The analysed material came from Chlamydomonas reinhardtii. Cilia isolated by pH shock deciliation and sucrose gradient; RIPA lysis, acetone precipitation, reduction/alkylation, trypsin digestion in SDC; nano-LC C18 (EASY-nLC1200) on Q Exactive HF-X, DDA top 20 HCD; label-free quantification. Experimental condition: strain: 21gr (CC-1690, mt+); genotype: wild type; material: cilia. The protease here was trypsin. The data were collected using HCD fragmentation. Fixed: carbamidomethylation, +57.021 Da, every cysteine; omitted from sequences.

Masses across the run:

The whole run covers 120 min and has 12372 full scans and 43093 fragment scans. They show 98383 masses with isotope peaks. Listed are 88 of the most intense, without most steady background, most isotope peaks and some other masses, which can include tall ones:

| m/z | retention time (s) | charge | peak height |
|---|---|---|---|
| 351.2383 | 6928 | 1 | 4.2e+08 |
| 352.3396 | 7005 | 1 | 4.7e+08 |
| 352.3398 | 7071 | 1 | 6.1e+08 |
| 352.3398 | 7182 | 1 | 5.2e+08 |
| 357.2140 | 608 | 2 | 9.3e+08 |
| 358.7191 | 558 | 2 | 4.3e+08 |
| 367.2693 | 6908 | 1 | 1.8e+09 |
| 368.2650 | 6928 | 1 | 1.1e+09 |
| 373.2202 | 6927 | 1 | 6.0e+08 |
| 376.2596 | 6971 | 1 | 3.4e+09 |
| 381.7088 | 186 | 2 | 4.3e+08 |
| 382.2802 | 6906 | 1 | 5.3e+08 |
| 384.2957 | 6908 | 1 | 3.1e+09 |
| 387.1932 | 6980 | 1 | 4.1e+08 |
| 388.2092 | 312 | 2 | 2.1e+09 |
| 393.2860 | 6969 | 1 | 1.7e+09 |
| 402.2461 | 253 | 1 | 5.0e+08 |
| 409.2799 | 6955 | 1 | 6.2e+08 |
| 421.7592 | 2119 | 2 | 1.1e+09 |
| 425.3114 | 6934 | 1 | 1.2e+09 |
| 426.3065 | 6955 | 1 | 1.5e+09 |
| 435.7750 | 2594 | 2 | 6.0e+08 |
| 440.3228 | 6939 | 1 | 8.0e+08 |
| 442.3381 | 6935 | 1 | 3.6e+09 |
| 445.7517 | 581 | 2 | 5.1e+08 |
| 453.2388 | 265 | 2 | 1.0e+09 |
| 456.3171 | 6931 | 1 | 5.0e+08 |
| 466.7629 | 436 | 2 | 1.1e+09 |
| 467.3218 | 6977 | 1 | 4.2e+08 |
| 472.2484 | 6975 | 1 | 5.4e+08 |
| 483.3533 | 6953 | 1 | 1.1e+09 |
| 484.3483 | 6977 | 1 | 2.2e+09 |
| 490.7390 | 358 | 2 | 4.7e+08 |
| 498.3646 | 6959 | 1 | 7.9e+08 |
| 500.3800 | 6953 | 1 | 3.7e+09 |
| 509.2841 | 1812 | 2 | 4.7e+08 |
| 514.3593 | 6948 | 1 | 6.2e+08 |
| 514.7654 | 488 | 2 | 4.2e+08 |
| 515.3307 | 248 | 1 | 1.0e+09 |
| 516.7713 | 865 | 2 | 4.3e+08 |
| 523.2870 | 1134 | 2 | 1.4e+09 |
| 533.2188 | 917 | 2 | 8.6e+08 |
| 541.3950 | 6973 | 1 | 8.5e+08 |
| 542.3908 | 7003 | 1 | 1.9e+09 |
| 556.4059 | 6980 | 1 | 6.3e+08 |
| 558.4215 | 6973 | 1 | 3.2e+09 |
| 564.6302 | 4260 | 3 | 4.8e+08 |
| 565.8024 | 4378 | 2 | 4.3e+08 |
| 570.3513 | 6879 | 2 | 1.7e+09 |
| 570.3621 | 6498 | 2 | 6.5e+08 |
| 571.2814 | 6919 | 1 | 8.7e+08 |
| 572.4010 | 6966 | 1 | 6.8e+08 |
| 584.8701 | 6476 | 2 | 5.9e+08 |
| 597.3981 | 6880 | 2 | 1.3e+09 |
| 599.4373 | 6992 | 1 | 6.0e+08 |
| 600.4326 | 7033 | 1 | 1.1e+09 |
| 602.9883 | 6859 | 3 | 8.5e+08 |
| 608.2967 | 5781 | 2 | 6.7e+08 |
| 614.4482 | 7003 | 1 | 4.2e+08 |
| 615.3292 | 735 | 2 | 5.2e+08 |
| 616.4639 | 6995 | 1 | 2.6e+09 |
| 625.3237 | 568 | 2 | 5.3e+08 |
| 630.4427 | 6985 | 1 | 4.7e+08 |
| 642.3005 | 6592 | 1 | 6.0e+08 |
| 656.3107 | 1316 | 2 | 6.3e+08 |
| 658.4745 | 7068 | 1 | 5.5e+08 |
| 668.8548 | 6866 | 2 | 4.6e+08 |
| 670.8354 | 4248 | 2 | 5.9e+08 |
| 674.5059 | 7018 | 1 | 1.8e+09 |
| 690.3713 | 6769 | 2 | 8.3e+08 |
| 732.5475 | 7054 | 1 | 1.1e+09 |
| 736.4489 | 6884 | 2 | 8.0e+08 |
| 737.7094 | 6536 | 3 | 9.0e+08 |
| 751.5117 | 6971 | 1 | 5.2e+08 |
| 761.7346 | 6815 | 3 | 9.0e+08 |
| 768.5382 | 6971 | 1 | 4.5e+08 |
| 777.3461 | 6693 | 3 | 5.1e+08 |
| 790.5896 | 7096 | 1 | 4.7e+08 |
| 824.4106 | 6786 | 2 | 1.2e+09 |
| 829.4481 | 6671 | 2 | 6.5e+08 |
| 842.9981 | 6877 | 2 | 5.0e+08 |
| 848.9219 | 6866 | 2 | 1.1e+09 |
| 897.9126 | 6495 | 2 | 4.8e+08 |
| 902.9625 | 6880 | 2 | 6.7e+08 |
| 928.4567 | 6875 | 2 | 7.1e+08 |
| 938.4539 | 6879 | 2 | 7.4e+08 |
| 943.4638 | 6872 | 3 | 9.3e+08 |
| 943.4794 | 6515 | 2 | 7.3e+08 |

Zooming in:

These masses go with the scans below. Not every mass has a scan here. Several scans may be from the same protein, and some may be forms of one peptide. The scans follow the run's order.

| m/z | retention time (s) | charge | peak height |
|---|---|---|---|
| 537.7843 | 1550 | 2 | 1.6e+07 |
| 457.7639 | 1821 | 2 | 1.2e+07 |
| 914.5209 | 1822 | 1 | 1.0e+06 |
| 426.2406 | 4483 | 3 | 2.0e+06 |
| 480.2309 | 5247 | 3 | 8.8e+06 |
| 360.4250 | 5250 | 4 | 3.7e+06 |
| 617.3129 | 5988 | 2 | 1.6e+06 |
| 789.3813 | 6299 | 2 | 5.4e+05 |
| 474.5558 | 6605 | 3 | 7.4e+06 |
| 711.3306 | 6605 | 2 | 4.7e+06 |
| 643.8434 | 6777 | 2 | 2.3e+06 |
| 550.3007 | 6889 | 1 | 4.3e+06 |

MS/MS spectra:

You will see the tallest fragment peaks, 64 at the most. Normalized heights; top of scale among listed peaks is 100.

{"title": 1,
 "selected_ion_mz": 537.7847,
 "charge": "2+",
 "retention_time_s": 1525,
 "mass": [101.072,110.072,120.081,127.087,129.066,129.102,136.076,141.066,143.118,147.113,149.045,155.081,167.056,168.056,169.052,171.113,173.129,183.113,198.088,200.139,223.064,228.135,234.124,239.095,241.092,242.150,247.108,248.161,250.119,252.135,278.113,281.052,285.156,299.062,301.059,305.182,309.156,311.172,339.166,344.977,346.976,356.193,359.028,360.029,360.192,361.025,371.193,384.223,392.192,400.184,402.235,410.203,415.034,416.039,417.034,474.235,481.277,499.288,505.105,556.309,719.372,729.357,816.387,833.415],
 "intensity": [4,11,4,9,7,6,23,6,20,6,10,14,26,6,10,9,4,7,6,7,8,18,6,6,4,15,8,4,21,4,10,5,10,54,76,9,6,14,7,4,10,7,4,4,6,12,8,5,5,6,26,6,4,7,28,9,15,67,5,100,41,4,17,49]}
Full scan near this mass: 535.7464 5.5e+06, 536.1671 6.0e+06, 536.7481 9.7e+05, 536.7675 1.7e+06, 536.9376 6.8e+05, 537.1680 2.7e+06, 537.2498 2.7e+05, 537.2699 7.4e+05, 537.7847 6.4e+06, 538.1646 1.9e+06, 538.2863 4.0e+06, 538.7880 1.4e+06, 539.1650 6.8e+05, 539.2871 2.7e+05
Rank 1: AGINYGPPGTK - 0.99
Source protein: Dynein alpha chain, flagellar outer arm (ODA11, Q39610)
Fragment matches:
101.072: a2
127.087: int GP-28
129.066: b2
129.102: y1-18
136.076: immonium Y
143.118: int GI-28
147.113: y1
155.081: int GP
171.113: int GI
200.139: int IN-28
228.135: int IN
242.150: b3
248.161: y2
250.119: int NY-28
252.135: int GPP
278.113: int NY
285.156: int GIN
305.182: y3
309.156: int GPPG
339.166: b4-17
356.193: b4
360.192: y7^2
384.223: y4-18
402.235: y4
481.277: y5-18
499.288: y5
556.309: y6
719.372: y7
816.387: y8-17
833.415: y8

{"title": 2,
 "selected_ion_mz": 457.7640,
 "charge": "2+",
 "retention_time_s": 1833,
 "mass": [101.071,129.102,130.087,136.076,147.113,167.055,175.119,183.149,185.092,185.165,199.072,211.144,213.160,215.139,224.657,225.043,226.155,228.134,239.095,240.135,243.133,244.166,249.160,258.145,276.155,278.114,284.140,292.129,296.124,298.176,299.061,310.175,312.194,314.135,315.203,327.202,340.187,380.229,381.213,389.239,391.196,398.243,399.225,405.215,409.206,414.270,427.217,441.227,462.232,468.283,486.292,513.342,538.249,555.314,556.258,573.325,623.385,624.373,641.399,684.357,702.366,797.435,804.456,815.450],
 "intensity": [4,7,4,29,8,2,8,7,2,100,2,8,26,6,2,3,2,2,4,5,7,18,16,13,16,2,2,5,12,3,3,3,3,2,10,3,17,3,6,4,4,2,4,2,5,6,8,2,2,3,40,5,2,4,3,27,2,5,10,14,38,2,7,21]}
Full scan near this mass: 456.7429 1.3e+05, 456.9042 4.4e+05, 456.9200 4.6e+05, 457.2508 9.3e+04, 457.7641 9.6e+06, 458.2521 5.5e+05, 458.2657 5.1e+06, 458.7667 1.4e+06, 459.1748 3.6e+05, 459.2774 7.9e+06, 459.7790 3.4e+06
Rank 1: VLESPLEK - 0.99
Source protein: Dynein alpha chain, flagellar outer arm (ODA11, Q39610)
Fragment matches:
129.102: y1-18
130.087: y1-17
147.113: y1
183.149: int PL-28
185.092: int SP
185.165: a2
211.144: int PL
213.160: b2
215.139: int LE-28
243.133: int LE
258.145: y2-18
276.155: y2
296.124: int ESP-18
298.176: int SPL
314.135: int ESP
340.187: int PLE
389.239: y3
399.225: y7-18^2
427.217: int LESP
468.283: y4-18
486.292: y4
555.314: y5-18
573.325: y5
684.357: y6-18
702.366: y6
797.435: y7-18
815.450: y7

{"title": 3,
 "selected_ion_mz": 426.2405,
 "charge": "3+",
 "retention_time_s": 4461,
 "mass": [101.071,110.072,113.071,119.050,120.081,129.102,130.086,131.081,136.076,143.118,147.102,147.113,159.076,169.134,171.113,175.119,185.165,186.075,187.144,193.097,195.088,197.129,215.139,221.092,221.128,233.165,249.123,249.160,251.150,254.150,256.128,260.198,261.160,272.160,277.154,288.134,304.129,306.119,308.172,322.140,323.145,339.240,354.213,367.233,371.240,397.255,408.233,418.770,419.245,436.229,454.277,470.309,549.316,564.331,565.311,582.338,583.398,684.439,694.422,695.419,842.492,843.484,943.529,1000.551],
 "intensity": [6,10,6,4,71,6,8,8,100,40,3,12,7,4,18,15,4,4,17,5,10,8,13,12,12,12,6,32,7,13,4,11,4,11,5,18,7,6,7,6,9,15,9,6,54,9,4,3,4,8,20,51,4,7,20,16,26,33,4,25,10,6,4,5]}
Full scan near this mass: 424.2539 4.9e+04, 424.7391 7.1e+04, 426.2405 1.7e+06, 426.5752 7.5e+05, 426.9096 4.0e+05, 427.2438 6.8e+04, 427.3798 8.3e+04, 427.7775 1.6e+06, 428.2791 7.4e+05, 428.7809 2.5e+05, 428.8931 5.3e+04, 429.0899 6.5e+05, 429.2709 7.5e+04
Rank 1: IYGTFLQGHLK - 0.99
Source protein: Dynein alpha chain, flagellar outer arm (ODA11, Q39610)
Fragment matches:
101.071: immonium Q
110.072: immonium H
120.081: immonium F
129.102: y1-18
130.086: y1-17
136.076: immonium Y
147.113: y1
249.160: a2
260.198: y2
277.154: b2
304.129: int YGT-18
308.172: int GHL
322.140: int YGT
323.145: int QGH
397.255: y3
436.229: int LQGH
454.277: y4
565.311: y5-17
582.338: y5
695.419: y6
842.492: y7
943.529: y8
1000.551: y9

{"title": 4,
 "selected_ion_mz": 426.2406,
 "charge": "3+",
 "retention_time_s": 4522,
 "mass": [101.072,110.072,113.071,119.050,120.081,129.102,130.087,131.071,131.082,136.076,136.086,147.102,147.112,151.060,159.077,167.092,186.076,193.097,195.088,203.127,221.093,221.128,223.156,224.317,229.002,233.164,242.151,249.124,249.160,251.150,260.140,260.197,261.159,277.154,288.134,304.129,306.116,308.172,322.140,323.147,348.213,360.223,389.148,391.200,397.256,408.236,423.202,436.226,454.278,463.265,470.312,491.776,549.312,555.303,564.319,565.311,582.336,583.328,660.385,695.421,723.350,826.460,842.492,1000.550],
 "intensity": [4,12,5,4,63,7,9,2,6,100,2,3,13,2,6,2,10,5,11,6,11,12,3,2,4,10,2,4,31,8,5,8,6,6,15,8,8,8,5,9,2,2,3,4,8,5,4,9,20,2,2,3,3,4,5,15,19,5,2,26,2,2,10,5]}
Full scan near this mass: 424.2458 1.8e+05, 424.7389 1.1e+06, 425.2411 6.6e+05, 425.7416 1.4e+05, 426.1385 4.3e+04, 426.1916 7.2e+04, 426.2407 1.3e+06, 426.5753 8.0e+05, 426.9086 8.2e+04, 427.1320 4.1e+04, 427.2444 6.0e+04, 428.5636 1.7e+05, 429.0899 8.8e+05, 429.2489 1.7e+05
The same precursor as scan 3. The peaks in common include scan 3's y1, y2, y3, y4, y5, y6, y7 and y9.
Rank 1: IYGTFLQGHLK - 0.99
Source protein: Dynein alpha chain, flagellar outer arm (ODA11, Q39610)
Fragment matches:
101.072: immonium Q
110.072: immonium H
120.081: immonium F
129.102: y1-18
130.087: y1-17
131.082: int GT-28
136.076: immonium Y
147.112: y1
159.077: int GT
167.092: int GH-28
193.097: int YG-28
195.088: int GH
221.093: int YG
221.128: int TF-28
223.156: int HL-28
233.164: int FL-28
242.151: int LQ
249.124: int TF
249.160: a2
251.150: int HL
260.197: y2
261.159: int FL
277.154: b2
304.129: int YGT-18
308.172: int GHL
322.140: int YGT
323.147: int QGH
348.213: y6^2
397.256: y3
454.278: y4
463.265: y8-18^2
491.776: y9-18^2
565.311: y5-17
582.336: y5
695.421: y6
842.492: y7
1000.550: y9

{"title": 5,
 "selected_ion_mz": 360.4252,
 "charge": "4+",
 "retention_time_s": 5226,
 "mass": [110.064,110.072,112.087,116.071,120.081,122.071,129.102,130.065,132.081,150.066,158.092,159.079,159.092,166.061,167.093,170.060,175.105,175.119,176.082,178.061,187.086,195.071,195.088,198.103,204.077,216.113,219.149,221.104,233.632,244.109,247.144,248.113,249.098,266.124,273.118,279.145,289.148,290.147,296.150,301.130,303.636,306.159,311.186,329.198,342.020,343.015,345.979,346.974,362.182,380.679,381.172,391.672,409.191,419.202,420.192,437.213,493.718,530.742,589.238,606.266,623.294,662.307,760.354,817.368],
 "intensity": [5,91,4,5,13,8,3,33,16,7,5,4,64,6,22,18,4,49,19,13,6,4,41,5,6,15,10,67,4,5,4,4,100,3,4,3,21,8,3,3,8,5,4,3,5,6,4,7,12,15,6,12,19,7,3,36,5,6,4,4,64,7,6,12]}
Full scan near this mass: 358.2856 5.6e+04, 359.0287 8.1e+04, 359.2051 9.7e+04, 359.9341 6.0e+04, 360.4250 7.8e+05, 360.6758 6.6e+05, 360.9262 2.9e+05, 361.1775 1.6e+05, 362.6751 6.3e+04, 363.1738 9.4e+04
Rank 1: QHLGWGHWFDR - 0.99
Source protein: Dynein alpha chain, flagellar outer arm (ODA11, Q39610)
Fragment matches:
110.072: immonium H
112.087: immonium R-17
120.081: immonium F
158.092: y1-17
159.092: immonium W
167.093: int GH-28
175.119: y1
195.088: int GH
216.113: int GW-28
244.109: int GW
248.113: b2-18
249.098: b2-17
266.124: b2
273.118: y2-17
290.147: y2
301.130: int GWG
303.636: y4-17^2
362.182: b3-17
380.679: y5^2
409.191: y6^2
419.202: b4-17
420.192: y3-17
437.213: y3
493.718: y7-17^2
530.742: y8^2
606.266: y4-17
623.294: y4
662.307: b6-17
760.354: y5
817.368: y6

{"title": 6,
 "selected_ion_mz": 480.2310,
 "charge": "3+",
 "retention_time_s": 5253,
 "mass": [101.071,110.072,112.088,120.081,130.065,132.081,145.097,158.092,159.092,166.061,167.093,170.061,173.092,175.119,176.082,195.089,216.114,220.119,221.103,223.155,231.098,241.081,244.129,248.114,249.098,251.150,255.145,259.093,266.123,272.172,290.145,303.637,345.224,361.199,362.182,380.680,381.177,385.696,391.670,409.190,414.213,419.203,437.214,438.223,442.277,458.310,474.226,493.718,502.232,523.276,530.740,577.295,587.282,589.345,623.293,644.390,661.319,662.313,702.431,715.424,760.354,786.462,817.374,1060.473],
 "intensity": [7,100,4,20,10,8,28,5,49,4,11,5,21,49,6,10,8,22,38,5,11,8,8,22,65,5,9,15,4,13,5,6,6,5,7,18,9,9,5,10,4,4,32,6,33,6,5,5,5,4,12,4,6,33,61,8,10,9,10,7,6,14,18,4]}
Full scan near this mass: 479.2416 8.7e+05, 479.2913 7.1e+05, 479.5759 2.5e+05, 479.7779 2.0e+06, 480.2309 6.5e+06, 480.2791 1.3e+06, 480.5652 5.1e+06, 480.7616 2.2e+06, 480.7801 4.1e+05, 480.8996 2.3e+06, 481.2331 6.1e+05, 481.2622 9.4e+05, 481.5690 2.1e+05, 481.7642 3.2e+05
Same neutral mass as scan 5, at another charge and at about the same time. Shared peaks include that scan's y2, y3, y4, y5, y5^2, y6, y6^2 and y8^2.
Rank 1: QHLGWGHWFDR - 0.99
Source protein: Dynein alpha chain, flagellar outer arm (ODA11, Q39610)
Fragment matches:
101.071: a1
110.072: immonium H
112.088: immonium R-17
120.081: immonium F
158.092: y1-17
159.092: immonium W
167.093: int GH-28
175.119: y1
195.089: int GH
223.155: int HL-28
248.114: b2-18
249.098: b2-17
251.150: int HL
266.123: b2
290.145: y2
303.637: y4-17^2
361.199: b3-18
362.182: b3-17
380.680: y5^2
409.190: y6^2
414.213: int LGWG
419.203: b4-17
437.214: y3
474.226: parent-18^3
493.718: y7-17^2
502.232: y7^2
530.740: y8^2
587.282: y9^2
623.293: y4
661.319: b6-18
760.354: y5
817.374: y6
1060.473: y8
Likely also present: TAAAWLGLR, 2+, precursor 479.78. Ions: b2 173.092, b3 244.129, y3 345.224, y4 458.310, y5 644.390, y6 715.424, y7 786.462

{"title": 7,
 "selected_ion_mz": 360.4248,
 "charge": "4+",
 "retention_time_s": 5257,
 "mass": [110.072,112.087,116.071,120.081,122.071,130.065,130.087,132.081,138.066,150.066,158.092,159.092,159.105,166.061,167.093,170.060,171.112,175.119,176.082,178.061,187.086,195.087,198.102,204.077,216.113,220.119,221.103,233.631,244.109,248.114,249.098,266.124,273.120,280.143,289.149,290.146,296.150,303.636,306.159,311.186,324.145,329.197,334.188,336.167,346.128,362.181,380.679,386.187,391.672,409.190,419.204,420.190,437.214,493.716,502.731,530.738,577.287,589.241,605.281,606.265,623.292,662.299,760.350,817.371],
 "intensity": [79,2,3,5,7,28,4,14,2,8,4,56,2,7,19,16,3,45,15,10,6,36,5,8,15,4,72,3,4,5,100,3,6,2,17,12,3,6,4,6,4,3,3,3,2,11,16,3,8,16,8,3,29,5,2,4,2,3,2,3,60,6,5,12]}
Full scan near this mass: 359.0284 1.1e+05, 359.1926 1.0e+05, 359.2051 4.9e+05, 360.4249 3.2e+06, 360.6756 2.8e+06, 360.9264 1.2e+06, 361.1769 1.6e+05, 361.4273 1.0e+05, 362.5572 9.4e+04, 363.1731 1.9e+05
The same neutral mass as scan 6, at another charge and at about the same time. The peaks in common include scan 6's y2, y3, y4, y5, y5^2, y6, y6^2 and y8^2.
Rank 1: QHLGWGHWFDR - 0.99
Source protein: Dynein alpha chain, flagellar outer arm (ODA11, Q39610)
Fragment matches:
110.072: immonium H
112.087: immonium R-17
120.081: immonium F
158.092: y1-17
159.092: immonium W
167.093: int GH-28
171.112: int LG
175.119: y1
195.087: int GH
216.113: int GW-28
244.109: int GW
248.114: b2-18
249.098: b2-17
266.124: b2
273.120: y2-17
290.146: y2
296.150: int HW-28
303.636: y4-17^2
324.145: int HW
362.181: b3-17
380.679: y5^2
409.190: y6^2
419.204: b4-17
420.190: y3-17
437.214: y3
493.716: y7-17^2
530.738: y8^2
605.281: b5-17
606.265: y4-17
623.292: y4
662.299: b6-17
760.350: y5
817.371: y6

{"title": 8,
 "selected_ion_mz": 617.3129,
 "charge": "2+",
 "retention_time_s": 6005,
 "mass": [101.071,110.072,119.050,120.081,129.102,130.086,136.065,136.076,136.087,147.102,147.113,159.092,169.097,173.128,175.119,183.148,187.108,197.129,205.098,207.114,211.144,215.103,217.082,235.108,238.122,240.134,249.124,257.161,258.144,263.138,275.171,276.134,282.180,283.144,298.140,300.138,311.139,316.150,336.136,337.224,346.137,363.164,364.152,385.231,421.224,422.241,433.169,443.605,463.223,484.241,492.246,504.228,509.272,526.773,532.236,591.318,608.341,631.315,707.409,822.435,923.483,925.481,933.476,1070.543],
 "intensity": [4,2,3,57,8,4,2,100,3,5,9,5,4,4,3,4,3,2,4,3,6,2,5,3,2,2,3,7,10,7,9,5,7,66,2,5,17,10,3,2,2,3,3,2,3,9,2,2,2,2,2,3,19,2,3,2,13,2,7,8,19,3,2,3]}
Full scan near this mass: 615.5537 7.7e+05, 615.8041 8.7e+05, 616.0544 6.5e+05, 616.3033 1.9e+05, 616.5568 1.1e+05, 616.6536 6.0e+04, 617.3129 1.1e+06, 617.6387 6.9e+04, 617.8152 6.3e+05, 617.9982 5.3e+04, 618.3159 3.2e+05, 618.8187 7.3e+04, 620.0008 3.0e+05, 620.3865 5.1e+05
Rank 1: YFTDVVSFQK - 0.99
Source protein: Dynein alpha chain, flagellar outer arm (ODA11, Q39610)
Fragment matches:
101.071: immonium Q
120.081: immonium F
129.102: y1-18
130.086: y1-17
136.076: immonium Y
147.113: y1
169.097: int VS-18
187.108: int VS
207.114: int SF-28
215.103: int DV
217.082: int TD
235.108: int SF
249.124: int FT
257.161: y2-18
258.144: y2-17
275.171: y2
276.134: int FQ
283.144: a2
298.140: int TDV-18
311.139: b2
316.150: int TDV
346.137: int FTD-18
363.164: int SFQ
364.152: int FTD
422.241: y3
492.246: y4-17
509.272: y4
526.773: y9-18^2
591.318: y5-17
608.341: y5
707.409: y6
822.435: y7
923.483: y8
1070.543: y9

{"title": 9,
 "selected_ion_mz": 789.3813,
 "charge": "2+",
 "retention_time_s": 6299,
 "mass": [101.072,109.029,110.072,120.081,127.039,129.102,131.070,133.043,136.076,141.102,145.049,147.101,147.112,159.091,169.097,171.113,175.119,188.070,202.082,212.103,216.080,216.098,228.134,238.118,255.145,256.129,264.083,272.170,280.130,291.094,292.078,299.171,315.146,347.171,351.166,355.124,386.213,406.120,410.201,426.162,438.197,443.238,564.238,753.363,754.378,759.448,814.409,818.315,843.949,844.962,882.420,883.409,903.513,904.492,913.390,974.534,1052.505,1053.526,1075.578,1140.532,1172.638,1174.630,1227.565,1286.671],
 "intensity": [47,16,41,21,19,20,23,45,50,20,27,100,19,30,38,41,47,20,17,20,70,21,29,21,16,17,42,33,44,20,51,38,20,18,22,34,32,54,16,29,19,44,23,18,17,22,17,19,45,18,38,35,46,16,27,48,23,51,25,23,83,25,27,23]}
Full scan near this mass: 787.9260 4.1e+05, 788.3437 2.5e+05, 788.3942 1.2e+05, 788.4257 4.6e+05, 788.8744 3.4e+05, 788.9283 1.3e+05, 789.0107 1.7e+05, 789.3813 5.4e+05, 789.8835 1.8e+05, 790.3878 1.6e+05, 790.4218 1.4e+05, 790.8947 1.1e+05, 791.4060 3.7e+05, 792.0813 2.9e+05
Rank 1: CMNPTAGSFIINPR - 0.99
Source protein: Dynein alpha chain, flagellar outer arm (ODA11, Q39610)
Fragment matches:
120.081: immonium F
133.043: a1
175.119: y1
216.098: int AGS
255.145: y2-17
264.083: a2
272.170: y2
292.078: b2
386.213: y3
406.120: b3
759.448: y6
974.534: y9
1075.578: y10
1172.638: y11
1286.671: y12

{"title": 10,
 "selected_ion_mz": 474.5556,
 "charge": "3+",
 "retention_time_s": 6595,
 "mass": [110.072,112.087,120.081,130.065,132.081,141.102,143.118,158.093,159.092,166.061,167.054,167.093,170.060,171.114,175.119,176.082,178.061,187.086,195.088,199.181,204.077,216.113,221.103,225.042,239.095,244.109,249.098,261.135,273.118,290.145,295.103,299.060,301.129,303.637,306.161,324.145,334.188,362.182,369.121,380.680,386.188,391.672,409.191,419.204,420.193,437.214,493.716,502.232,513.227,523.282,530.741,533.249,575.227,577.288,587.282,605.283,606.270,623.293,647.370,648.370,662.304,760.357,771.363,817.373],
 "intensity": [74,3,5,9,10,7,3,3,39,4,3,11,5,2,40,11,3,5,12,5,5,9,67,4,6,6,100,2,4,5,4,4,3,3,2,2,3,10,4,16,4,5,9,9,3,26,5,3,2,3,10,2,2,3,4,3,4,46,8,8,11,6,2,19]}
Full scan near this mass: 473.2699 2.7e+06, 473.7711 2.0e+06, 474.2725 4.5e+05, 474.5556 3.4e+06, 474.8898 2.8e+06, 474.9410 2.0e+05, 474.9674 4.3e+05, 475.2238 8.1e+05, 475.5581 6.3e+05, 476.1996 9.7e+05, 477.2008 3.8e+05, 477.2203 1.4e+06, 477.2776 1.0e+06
Relative to scan 7, this peptide measures about 17.03 Da lighter. The peaks in common include scan 7's y2, y3, y4, y5, y5^2, y6, y6^2 and y8^2. Moved by the same mass: that scan's b2 to 249.098.
Rank 1: [-17.0265]-QHLGWGHWFDR - 0.99
Source protein: Dynein alpha chain, flagellar outer arm (ODA11, Q39610)
Fragment matches:
110.072: immonium H
112.087: immonium R-17
120.081: immonium F
143.118: int LG-28
158.093: y1-17
159.092: immonium W
167.093: int GH-28
171.114: int LG
175.119: y1
195.088: int GH
216.113: int GW-28
221.103: a2
244.109: int GW
249.098: b2
273.118: y2-17
290.145: y2
301.129: int GWG
303.637: y4-17^2
324.145: int HW
334.188: a3
362.182: b3
380.680: y5^2
391.672: b7-17^2
409.191: y6^2
419.204: b4
437.214: y3
493.716: y7-17^2
502.232: y7^2
530.741: y8^2
577.288: a5
587.282: y9^2
605.283: b5
606.270: y4-17
623.293: y4
662.304: b6
760.357: y5
817.373: y6

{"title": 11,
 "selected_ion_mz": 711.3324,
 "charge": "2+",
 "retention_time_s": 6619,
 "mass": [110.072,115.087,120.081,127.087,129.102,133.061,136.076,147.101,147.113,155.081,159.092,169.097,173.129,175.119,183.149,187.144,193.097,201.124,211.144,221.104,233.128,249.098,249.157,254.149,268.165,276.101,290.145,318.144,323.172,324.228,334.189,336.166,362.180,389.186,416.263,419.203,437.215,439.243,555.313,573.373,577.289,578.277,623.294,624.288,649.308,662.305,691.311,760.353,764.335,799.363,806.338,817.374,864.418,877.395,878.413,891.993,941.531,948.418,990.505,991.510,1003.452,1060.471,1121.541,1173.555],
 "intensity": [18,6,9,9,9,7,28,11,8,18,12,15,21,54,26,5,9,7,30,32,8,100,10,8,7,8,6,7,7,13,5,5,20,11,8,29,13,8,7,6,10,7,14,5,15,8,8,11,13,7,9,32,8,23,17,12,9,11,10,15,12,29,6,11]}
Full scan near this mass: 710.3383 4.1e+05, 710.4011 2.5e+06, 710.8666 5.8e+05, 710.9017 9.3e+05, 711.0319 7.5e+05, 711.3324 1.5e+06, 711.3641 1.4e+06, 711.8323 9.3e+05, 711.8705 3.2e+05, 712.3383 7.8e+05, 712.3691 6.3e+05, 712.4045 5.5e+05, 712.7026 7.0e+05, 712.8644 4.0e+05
The same neutral mass as scan 10, in a different charge state and at about the same time. Recurring here: scan 10's b4, b6, y1, y2, y3, y4, y5 and y6.
Rank 1: [-17.0265]-QHLGWGHWFDR - 0.99
Source protein: Dynein alpha chain, flagellar outer arm (ODA11, Q39610)
Fragment matches:
110.072: immonium H
120.081: immonium F
159.092: immonium W
175.119: y1
221.104: a2
249.098: b2
290.145: y2
334.189: a3
362.180: b3
419.203: b4
437.215: y3
578.277: y9-18^2
623.294: y4
662.305: b6
760.353: y5
799.363: b7
817.374: y6
1003.452: y7
1060.471: y8
1173.555: y9

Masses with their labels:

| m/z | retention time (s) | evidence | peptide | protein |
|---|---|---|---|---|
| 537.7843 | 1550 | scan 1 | AGINYGPPGTK | ODA11 |
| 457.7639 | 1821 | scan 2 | VLESPLEK | ODA11 |
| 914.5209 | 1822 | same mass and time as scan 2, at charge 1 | VLESPLEK | ODA11 |
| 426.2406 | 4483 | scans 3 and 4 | IYGTFLQGHLK | ODA11 |
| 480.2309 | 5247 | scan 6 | QHLGWGHWFDR | ODA11 |
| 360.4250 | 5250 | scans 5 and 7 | QHLGWGHWFDR | ODA11 |
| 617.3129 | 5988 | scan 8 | YFTDVVSFQK | ODA11 |
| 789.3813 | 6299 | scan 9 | CMNPTAGSFIINPR | ODA11 |
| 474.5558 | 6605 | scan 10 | [-17.0265]-QHLGWGHWFDR | ODA11 |
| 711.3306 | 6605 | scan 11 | [-17.0265]-QHLGWGHWFDR | ODA11 |
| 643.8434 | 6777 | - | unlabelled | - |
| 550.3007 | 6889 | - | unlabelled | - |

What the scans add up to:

- Scans 1, 2, 3, 4, 5, 6, 7, 8, 9, 10 and 11: 6 peptides of Dynein alpha chain, flagellar outer arm (ODA11, Q39610). These scans cover residues 2399-2416, 2419-2429, 2457-2467, 2483-2496 and 2517-2527 of its 4499 residues.